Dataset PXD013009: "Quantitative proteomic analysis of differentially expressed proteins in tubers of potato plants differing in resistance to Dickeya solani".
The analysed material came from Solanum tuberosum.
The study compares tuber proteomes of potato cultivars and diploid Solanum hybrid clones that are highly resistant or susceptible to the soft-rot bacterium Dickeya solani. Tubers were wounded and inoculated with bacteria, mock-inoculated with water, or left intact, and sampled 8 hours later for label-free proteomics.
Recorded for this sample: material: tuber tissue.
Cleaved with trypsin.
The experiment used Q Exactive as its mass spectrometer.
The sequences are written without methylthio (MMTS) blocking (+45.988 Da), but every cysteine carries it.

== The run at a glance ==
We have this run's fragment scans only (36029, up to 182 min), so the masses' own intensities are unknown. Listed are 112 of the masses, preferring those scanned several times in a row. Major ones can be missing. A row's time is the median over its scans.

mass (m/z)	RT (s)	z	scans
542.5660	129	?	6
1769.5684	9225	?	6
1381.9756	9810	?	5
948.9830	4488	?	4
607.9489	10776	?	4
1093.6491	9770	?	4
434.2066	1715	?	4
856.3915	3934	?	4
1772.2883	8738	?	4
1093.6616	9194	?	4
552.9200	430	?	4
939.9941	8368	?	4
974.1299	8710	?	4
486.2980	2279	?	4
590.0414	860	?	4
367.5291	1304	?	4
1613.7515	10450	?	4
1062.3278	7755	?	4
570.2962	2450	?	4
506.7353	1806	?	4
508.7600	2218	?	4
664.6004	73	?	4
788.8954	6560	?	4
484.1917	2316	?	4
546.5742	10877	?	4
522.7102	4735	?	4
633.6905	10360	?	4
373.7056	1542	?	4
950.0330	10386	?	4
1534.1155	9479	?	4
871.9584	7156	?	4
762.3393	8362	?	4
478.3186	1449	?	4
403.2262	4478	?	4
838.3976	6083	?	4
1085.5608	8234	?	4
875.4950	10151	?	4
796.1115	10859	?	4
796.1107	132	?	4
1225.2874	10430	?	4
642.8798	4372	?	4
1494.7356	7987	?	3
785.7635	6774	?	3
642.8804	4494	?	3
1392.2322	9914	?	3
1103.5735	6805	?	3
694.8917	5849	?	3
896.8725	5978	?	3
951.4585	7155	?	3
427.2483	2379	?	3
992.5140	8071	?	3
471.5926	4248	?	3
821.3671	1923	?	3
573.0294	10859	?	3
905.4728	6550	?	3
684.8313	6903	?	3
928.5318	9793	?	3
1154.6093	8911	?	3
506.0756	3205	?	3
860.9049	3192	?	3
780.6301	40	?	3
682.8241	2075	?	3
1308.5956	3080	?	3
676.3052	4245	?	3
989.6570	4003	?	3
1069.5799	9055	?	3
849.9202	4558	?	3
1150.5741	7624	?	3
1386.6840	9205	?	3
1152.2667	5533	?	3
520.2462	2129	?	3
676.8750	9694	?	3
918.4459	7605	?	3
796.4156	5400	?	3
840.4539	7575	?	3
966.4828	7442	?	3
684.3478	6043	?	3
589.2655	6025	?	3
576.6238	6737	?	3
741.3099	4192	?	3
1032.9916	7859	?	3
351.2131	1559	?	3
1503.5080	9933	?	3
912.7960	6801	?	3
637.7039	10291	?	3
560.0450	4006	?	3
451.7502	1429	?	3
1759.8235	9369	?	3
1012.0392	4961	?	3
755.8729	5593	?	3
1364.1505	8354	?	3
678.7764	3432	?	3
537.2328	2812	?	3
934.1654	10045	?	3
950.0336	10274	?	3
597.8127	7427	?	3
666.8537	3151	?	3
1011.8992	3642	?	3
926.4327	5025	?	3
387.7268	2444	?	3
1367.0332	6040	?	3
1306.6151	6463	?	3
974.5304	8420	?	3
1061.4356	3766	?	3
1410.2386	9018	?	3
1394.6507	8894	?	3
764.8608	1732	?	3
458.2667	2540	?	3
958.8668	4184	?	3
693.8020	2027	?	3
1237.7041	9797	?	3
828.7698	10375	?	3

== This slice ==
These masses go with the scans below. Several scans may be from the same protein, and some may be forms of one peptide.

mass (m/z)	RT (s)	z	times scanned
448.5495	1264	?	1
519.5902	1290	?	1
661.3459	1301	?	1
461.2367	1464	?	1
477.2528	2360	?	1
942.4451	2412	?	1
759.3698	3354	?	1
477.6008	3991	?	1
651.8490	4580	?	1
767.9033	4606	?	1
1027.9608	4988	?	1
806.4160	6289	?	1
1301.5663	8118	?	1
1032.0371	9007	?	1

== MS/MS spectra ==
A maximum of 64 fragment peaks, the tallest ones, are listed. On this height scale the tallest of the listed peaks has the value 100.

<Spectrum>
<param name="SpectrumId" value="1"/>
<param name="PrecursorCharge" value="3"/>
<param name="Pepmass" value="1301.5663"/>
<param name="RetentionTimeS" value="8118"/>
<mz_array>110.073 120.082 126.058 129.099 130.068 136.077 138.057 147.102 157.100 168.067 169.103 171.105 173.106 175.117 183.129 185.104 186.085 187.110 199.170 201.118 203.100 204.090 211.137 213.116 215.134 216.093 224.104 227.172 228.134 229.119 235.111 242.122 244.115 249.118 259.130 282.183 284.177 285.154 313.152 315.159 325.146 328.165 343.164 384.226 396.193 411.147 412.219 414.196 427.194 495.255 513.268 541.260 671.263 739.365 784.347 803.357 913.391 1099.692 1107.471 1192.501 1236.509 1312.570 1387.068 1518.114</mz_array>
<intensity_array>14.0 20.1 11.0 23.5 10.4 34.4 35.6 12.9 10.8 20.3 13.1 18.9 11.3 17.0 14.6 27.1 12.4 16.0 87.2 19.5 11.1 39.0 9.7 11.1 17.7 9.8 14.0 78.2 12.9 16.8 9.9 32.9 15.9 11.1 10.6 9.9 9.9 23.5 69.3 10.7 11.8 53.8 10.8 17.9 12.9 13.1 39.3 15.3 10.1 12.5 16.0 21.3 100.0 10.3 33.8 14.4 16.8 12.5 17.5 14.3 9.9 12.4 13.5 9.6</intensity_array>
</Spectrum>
Ion assignments: H immonium (110.07), F immonium (120.08), Y immonium (136.08), y1 (175.12), b2 (227.17), internal GAV (228.13), internal PSGA (313.15), y3 (411.15), internal PSGAV (412.22), internal PSGAVE (541.26), y5 (671.26), y6 (784.35), y7 (913.39), y9 (1107.47), y31+++ (1192.50), y10 (1236.51), y22++ (1312.57), y23++ (1387.07), y25++ (1518.11)
Interpretation: LITPSGAVEFDCPDDVYILDQAEEEGHELPYSCR (prob. 90%)

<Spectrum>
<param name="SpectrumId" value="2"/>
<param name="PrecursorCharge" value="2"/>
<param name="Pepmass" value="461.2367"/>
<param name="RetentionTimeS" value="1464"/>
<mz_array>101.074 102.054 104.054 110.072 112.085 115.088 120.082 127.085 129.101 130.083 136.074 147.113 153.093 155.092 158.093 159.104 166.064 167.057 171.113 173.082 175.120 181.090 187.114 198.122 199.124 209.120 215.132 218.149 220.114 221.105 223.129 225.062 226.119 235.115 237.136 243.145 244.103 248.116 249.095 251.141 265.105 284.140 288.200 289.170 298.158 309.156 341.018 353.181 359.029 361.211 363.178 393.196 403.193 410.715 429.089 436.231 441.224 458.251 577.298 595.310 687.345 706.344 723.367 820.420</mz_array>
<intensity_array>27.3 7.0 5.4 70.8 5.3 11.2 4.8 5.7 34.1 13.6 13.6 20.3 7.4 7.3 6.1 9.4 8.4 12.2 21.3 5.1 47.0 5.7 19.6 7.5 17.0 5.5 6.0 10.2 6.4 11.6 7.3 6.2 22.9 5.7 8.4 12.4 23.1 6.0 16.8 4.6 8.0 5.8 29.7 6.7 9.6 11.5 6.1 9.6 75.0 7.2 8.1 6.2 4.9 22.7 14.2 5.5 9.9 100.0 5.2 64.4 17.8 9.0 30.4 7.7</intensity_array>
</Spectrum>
Ion assignments: H immonium (110.07), y1-NH3 (158.09), a2 (171.11), y1 (175.12), internal PQ-CO (198.12), internal PQ (226.12), internal PW (284.14), y4++ (298.16), b3-H2O (309.16), internal PQH (363.18), y6++ (410.72), y3-NH3 (441.22), y3 (458.25), y4-H2O (577.30), y4 (595.31), y5-NH3 (706.34), y5 (723.37), y6 (820.42)
Interpretation: TPQHPWR (prob. 99%)

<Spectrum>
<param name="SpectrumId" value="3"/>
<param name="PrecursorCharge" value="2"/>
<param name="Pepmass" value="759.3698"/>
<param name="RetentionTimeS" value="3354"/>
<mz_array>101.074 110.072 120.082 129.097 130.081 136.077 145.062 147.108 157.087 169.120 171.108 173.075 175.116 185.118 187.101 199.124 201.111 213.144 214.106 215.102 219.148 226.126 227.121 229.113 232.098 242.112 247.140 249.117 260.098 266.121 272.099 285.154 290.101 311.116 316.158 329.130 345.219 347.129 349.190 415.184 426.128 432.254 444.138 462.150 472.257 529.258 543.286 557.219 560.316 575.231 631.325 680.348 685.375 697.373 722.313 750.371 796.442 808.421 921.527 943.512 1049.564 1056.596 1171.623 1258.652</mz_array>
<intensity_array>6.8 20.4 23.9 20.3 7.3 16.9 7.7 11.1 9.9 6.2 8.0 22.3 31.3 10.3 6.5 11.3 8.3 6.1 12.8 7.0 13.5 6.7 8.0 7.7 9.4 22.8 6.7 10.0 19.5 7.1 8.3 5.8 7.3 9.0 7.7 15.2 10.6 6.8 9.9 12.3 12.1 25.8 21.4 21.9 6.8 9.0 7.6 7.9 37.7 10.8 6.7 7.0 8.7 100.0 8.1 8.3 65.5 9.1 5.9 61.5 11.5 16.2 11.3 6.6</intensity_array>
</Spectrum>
Ion assignments: H immonium (110.07), F immonium (120.08), a2 (145.06), y1 (175.12), internal SSD (290.10), y4 (432.25), b5-H2O (444.14), b5 (462.15), y8++ (472.26), y5-NH3 (543.29), b6-H2O (557.22), y5 (560.32), b6 (575.23), y6-NH3 (680.35), y6 (697.37), p-H2O++ (750.37), y7 (796.44), y8 (943.51), y9 (1056.60), y10 (1171.62), y11 (1258.65)
Interpretation: DGSSDLFVHQSGIR (prob. 99%)

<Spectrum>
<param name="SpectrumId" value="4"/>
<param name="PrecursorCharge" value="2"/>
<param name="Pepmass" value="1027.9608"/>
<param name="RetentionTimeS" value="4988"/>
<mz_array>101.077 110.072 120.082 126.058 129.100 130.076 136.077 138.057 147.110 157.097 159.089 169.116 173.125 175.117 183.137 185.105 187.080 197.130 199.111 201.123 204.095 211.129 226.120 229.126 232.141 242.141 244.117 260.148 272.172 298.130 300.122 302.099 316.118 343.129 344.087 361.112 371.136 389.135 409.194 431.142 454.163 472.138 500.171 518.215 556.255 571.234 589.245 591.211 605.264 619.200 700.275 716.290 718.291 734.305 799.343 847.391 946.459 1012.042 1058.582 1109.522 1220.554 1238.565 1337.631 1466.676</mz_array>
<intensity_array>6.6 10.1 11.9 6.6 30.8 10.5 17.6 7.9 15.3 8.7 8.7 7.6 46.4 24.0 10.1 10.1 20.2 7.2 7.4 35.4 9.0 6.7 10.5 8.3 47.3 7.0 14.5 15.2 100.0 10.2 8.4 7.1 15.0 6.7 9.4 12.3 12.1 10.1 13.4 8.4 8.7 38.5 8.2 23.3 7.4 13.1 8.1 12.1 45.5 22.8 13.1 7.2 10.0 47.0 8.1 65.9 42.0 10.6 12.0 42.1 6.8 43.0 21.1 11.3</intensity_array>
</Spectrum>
Ion assignments: Y immonium (136.08), y1 (175.12), b2 (201.12), y2 (232.14), internal DGE (302.10), internal DGEE (431.14), b6-H2O (571.23), b6 (589.25), y6 (605.26), b7-H2O (700.28), y7-H2O (716.29), b7 (718.29), y7 (734.31), b8-H2O (799.34), y8 (847.39), y9 (946.46), y10 (1109.52), y11-H2O (1220.55), y11 (1238.57), y12 (1337.63), y13 (1466.68)
Interpretation: SLSDGEEVEYVIESGNDGR (prob. 99%)

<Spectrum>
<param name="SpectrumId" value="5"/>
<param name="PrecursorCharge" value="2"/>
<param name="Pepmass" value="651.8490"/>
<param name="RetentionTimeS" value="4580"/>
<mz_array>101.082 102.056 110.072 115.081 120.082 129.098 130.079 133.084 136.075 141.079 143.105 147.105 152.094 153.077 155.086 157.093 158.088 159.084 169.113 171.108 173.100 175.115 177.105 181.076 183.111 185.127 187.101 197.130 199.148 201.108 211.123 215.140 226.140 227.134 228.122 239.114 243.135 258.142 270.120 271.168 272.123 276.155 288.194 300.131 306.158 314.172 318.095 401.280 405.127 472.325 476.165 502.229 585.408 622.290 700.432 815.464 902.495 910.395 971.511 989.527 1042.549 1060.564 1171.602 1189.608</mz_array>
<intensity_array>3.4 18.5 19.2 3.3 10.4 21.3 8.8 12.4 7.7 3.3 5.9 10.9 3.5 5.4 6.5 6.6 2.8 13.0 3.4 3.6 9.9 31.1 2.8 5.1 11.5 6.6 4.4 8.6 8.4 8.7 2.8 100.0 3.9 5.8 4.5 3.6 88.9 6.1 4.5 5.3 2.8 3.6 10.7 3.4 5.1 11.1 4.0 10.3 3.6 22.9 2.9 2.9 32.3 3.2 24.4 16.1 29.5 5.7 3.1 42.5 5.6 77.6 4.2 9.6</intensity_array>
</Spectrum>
Ion assignments: E immonium (102.06), internal IA (185.13), a2 (215.14), b2 (243.14), b3 (314.17), internal SDD (318.10), internal SSDD (405.13), y4 (472.33), y5 (585.41), y6 (700.43), y7 (815.46), y8 (902.50), y9-H2O (971.51), y9 (989.53), y10-H2O (1042.55), y10 (1060.56), y11-H2O (1171.60), y11 (1189.61)
Interpretation: LEASSDDIALLR (prob. 99%)

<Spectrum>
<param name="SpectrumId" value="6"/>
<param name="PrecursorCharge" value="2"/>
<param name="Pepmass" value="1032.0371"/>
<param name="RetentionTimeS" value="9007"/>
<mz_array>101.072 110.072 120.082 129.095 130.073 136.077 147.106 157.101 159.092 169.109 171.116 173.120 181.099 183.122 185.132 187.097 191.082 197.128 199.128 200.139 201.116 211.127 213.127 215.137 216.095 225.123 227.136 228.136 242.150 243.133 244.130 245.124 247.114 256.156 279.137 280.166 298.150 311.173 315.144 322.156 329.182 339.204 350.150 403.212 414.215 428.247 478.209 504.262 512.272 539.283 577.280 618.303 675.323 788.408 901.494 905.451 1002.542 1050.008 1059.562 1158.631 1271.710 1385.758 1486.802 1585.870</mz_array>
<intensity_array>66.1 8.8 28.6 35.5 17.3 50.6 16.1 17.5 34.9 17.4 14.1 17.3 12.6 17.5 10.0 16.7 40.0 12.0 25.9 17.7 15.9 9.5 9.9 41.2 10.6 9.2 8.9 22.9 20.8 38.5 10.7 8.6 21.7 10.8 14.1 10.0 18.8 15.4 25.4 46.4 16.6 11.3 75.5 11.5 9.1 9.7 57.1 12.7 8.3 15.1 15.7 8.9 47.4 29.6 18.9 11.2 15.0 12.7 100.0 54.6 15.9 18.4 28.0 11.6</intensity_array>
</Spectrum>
Ion assignments: Q immonium (101.07), Y immonium (136.08), W immonium (159.09), internal QV-CO (200.14), internal QV (228.14), y2 (247.11), internal QVT-H2O (311.17), internal WQ (315.14), a2 (322.16), internal QVT (329.18), b2 (350.15), y3 (403.21), internal WQV (414.22), b3 (478.21), y4 (504.26), b4 (577.28), y5 (618.30), y6 (675.32), y7 (788.41), y8 (901.49), b7 (905.45), y9 (1002.54), y10 (1059.56), y11 (1158.63), y12 (1271.71), y13 (1385.76), y14 (1486.80), y15 (1585.87)
Interpretation: YWQVTNLVGTLLGNTRPM (prob. 99%)

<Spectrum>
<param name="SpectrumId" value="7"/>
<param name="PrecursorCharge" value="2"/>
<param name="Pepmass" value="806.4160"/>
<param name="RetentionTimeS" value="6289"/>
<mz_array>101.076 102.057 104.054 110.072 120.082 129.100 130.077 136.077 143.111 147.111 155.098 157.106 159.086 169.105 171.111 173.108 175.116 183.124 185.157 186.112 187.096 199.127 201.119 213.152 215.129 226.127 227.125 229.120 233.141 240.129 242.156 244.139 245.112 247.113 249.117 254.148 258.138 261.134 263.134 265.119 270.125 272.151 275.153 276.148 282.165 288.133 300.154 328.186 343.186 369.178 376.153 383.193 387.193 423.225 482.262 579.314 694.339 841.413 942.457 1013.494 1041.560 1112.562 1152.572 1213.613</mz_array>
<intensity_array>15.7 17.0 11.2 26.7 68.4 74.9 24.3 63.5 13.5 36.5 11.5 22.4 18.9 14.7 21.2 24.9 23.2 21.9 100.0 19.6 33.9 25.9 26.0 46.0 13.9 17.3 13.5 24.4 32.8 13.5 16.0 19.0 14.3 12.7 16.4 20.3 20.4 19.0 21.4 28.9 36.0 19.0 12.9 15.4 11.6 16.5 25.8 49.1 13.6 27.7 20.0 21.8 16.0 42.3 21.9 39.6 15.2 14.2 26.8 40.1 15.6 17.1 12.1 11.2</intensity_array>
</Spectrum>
Ion assignments: F immonium (120.08), y1 (147.11), internal LDA (300.15), b3 (328.19), y3 (423.23), b5-H2O (482.26), y5 (579.31), y6 (694.34), y7 (841.41), y8 (942.46), y9 (1013.49), y10 (1112.56), y11 (1213.61)
Interpretation: VLDATVATFDGVFEK (prob. 99%)

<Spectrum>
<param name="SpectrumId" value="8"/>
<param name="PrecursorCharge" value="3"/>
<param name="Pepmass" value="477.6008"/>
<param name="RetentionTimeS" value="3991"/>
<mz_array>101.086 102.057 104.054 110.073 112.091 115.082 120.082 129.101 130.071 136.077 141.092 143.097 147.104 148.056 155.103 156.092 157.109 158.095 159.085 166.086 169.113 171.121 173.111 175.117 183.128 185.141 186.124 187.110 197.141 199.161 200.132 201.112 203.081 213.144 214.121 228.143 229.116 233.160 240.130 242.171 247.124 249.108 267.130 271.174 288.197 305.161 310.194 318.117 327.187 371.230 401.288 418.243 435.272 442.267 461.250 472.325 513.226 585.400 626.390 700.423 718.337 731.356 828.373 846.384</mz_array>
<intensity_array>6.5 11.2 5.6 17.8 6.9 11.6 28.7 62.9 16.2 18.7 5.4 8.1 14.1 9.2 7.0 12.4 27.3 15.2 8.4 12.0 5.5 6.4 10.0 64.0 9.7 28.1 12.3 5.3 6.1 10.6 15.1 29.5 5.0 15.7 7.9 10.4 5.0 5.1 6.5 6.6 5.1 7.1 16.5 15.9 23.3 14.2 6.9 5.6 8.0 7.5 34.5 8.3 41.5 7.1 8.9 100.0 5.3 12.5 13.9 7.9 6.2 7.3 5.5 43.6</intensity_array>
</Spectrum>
Against scan 5, the neutral mass is about 128.10 Da heavier. The peaks in common include that scan's y4, y5 and y6. Moved by the same mass: that scan's b2 to 371.23 (b3 here), b3 to 442.27 (b4 here).
Ion assignments: y1-H2O (157.11), y1-NH3 (158.10), y1 (175.12), y2-NH3 (271.17), y2 (288.20), b3 (371.23), y3 (401.29), b4 (442.27), y4 (472.33), y5 (585.40), y6 (700.42), b7 (731.36), b8-H2O (828.37), b8 (846.38)
Interpretation: KLEASSDDIALLR (prob. 99%)

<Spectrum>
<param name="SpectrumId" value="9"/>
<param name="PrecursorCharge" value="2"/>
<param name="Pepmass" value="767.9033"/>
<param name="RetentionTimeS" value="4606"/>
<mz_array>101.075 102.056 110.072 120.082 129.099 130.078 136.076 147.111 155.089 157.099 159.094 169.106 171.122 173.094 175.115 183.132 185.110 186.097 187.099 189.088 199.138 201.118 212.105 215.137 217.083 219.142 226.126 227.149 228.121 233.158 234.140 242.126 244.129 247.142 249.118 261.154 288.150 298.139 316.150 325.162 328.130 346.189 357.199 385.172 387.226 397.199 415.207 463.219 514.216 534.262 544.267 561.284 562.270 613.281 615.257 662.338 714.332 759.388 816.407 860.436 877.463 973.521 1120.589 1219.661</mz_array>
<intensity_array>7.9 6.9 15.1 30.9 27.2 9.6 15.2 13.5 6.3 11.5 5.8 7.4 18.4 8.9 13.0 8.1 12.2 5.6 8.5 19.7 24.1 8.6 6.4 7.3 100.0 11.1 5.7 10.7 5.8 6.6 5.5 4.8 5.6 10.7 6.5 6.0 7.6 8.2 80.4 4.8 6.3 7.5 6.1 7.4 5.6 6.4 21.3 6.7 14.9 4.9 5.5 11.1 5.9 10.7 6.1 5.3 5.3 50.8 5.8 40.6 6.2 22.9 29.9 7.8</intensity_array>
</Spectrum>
Ion assignments: E immonium (102.06), F immonium (120.08), y1 (147.11), a2 (189.09), b2 (217.08), internal VF (247.14), a3 (288.15), b3-H2O (298.14), b3 (316.15), internal PTGE (385.17), internal PTGEE (514.22), b5-H2O (544.27), y5 (561.28), internal PTGEEV (613.28), y6 (662.34), y7 (759.39), y8 (860.44), y9 (973.52), y10 (1120.59), y11 (1219.66)
Interpretation: SEVVFITPTGEEVK (prob. 99%)

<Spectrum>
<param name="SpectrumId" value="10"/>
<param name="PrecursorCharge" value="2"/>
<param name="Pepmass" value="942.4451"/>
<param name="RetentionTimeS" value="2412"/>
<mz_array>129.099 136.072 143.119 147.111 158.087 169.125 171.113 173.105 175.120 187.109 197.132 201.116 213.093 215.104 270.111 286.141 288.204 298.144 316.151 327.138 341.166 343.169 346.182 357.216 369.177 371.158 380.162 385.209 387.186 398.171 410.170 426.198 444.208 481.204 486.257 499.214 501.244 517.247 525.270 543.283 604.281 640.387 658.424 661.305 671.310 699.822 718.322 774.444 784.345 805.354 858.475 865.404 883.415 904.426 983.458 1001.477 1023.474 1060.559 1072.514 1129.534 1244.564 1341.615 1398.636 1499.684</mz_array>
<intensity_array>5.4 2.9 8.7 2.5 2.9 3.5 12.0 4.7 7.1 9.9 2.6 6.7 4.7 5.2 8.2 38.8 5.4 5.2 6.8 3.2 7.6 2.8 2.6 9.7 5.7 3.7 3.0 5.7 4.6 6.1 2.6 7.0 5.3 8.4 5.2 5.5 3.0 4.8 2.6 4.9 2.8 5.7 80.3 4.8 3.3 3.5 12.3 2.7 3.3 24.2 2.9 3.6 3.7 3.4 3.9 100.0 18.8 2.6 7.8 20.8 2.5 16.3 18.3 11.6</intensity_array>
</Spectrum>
Ion assignments: a2 (143.12), b2 (171.11), y1 (175.12), internal VS (187.11), internal VD (215.10), internal GPD (270.11), b3 (286.14), internal DVT (316.15), y4 (346.18), a4 (357.22), internal TGPD (371.16), b4 (385.21), b5 (486.26), y13++ (501.24), y7 (517.25), b6-H2O (525.27), b6 (543.28), y8 (604.28), y9 (661.31), y17++ (671.31), y18++ (699.82), y10 (718.32), y11 (805.35), b10-H2O (865.40), b10 (883.42), y12 (904.43), y13-H2O (983.46), y13 (1001.48), y14 (1072.51), y15 (1129.53), y16 (1244.56), y17 (1341.62), y18 (1398.64), y19 (1499.68)
Interpretation: AVDVTGPDGAPVSGGSGGGGGGR (prob. 99%)

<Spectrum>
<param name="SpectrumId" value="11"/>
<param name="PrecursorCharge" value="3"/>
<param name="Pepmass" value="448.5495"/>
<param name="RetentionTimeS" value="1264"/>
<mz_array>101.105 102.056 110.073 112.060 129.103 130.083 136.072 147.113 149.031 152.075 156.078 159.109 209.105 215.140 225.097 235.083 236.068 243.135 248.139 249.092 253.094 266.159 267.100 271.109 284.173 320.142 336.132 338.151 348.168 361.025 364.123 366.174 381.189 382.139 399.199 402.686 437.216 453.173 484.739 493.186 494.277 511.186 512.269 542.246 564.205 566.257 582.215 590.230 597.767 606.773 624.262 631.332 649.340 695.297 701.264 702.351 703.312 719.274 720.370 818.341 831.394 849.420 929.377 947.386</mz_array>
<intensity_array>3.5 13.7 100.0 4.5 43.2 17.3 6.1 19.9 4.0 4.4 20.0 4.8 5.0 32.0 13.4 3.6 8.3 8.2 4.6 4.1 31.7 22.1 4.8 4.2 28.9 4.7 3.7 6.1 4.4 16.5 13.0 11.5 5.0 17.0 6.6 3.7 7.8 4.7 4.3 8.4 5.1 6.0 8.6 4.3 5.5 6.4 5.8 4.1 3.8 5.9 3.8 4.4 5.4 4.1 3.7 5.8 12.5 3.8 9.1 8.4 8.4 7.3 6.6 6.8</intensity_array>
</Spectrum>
Ion assignments: E immonium (102.06), H immonium (110.07), y1-H2O (129.10), y1 (147.11), a2 (215.14), b2 (243.14), y2-H2O (266.16), y2 (284.17), internal HLD (366.17), y3-H2O (381.19), y3 (399.20), internal AHLD (437.22), internal DHEA (453.17), y8-H2O++ (484.74), y4-H2O (494.28), y9-H2O++ (542.25), y10-H2O++ (606.77), b5 (624.26), y5-H2O (631.33), y5 (649.34), b6 (695.30), y6 (720.37), y7 (849.42)
Interpretation: LEDHEAHLDHK (prob. 99%)

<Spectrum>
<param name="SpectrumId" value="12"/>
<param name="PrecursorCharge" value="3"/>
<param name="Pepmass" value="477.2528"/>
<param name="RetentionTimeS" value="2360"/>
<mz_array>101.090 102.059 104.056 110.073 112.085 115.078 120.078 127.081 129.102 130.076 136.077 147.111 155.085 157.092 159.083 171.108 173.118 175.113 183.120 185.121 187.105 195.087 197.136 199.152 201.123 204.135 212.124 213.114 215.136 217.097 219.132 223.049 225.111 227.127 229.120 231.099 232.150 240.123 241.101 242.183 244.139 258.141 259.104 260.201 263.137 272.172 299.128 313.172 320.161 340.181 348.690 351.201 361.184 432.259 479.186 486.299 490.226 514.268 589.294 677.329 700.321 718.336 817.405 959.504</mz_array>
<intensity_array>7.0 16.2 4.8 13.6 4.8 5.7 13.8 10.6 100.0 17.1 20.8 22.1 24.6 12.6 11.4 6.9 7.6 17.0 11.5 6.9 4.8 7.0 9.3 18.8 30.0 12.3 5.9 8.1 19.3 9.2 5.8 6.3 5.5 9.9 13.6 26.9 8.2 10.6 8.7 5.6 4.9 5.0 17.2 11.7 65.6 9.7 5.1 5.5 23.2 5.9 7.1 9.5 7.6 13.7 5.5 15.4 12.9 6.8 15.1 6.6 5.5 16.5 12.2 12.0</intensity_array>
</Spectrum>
Ion assignments: y1-H2O (129.10), y1 (147.11), a2 (201.12), b2 (229.12), y2 (260.20), y4 (486.30), y8 (959.50)
Interpretation: VEEISEEKPELK (prob. 90%)

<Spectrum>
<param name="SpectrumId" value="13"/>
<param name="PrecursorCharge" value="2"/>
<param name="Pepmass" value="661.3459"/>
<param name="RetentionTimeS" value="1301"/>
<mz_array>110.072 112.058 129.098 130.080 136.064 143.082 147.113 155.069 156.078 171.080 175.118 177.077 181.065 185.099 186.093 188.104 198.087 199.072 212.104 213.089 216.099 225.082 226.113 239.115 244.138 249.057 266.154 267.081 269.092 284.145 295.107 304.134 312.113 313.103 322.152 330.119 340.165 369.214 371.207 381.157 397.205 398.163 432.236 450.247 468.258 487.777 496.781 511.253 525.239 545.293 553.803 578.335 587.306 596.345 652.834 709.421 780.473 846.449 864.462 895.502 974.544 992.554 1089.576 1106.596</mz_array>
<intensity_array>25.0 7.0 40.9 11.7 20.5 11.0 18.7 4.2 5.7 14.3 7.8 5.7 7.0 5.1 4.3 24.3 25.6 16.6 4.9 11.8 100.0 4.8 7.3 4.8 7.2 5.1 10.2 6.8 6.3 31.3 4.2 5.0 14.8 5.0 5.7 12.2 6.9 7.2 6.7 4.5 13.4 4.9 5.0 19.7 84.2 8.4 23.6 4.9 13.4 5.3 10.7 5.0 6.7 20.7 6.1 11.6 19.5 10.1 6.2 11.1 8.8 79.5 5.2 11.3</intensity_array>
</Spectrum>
Ion assignments: H immonium (110.07), y1 (147.11), a2 (188.10), b2-H2O (198.09), b2-NH3 (199.07), internal NP (212.10), internal PD (213.09), b2 (216.10), internal PSH (322.15), y3 (371.21), y4-H2O (450.25), y4 (468.26), y9-H2O++ (487.78), y9++ (496.78), b10-NH3++ (511.25), y10-NH3++ (545.29), y10++ (553.80), p-NH3++ (652.83), y7 (780.47), y8 (895.50), y9-H2O (974.54), y9 (992.55), y10-NH3 (1089.58), y10 (1106.60)
Interpretation: NTNPDALKPSHK (prob. 99%)

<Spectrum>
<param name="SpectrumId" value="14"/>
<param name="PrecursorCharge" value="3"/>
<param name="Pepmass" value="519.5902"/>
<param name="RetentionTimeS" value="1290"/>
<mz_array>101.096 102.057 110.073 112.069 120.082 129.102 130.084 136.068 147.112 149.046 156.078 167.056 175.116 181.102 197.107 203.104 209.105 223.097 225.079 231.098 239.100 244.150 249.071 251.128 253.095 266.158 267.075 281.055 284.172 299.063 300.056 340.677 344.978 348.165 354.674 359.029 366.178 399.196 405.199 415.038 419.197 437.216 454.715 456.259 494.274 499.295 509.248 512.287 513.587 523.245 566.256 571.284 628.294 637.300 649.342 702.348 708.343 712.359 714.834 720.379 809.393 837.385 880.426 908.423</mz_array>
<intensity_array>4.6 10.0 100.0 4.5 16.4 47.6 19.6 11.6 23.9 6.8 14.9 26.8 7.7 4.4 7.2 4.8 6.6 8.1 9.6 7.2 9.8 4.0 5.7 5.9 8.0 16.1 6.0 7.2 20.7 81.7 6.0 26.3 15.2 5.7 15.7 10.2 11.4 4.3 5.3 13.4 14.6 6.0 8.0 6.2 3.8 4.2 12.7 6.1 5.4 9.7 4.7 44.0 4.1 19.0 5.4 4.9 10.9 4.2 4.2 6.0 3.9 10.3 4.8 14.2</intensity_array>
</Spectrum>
Compared with scan 11, the neutral mass is about 213.12 Da heavier. Shared peaks include that scan's y1, y2, y3, y5 and y6. Moved by the same mass: that scan's b2 to 456.26 (b4 here), b5 to 837.39 (b7 here), b6 to 908.42 (b8 here).
Ion assignments: H immonium (110.07), y1-H2O (129.10), y1-NH3 (130.08), y1 (147.11), internal AH (209.11), internal DH (253.10), y2 (284.17), b6++ (354.67), internal HLD (366.18), y3 (399.20), b7++ (419.20), internal AHLD (437.22), b8++ (454.72), b4 (456.26), y4-H2O (494.27), y4 (512.29), p-H2O+++ (513.59), b9++ (523.25), b5 (571.28), b11-H2O++ (628.29), b11++ (637.30), y5 (649.34), b6 (708.34), y6 (720.38), a7 (809.39), b7 (837.39), a8 (880.43), b8 (908.42)
Interpretation: GRLEDHEAHLDHK (prob. 99%)

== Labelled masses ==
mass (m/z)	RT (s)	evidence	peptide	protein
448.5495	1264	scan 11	LEDHEAHLDHK	Thioredoxin-like protein Clot (M1CHX0)
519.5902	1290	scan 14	GRLEDHEAHLDHK	Thioredoxin-like protein Clot (M1CHX0)
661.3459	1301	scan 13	NTNPDALKPSHK	Early-responsive to dehydration 4 (M0ZQJ1)
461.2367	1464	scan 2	TPQHPWR	Thioredoxin-like protein Clot (M1CHX0)
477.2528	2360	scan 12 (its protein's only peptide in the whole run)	VEEISEEKPELK	RRM domain-containing protein (A0ABQ7W3U3) (rests on one peptide)
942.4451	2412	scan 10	AVDVTGPDGAPVSGGSGGGGGGR	Glycine-rich protein 2 (M0ZMR9)
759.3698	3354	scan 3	DGSSDLFVHQSGIR	Glycine-rich protein 2 (M0ZMR9)
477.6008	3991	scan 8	KLEASSDDIALLR	Thioredoxin-like protein Clot (M1CHX0)
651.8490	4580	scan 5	LEASSDDIALLR	Thioredoxin-like protein Clot (M1CHX0)
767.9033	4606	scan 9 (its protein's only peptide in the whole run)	SEVVFITPTGEEVK	MBD domain-containing protein (A0ABQ7UP43) (rests on one peptide)
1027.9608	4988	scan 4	SLSDGEEVEYVIESGNDGR	Glycine-rich protein 2 (M0ZMR9)
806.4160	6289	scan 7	VLDATVATFDGVFEK	Thioredoxin-like protein Clot (M1CHX0)
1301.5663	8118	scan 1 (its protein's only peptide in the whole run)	LITPSGAVEFDCPDDVYILDQAEEEGHELPYSCR	Transmembrane 9 superfamily member (A0ABQ7WV77) (rests on one peptide)
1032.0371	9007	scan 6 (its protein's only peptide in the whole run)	YWQVTNLVGTLLGNTRPM	Mitochondrial import inner membrane translocase subunit (M1BTC1) (rests on one peptide)

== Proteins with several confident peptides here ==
- Scans 2, 5, 7, 8, 11 and 14: 6 peptides of Thioredoxin-like protein Clot (LOC102606005, M1CHX0). These scans cover residues 5-19, 60-72, 83-89 and 112-124 of its 132 residues.
- Scans 3, 4 and 10: 3 peptides of Glycine-rich protein 2 (M0ZMR9). These scans cover residues 29-42, 48-66 and 69-91 of its 218 residues.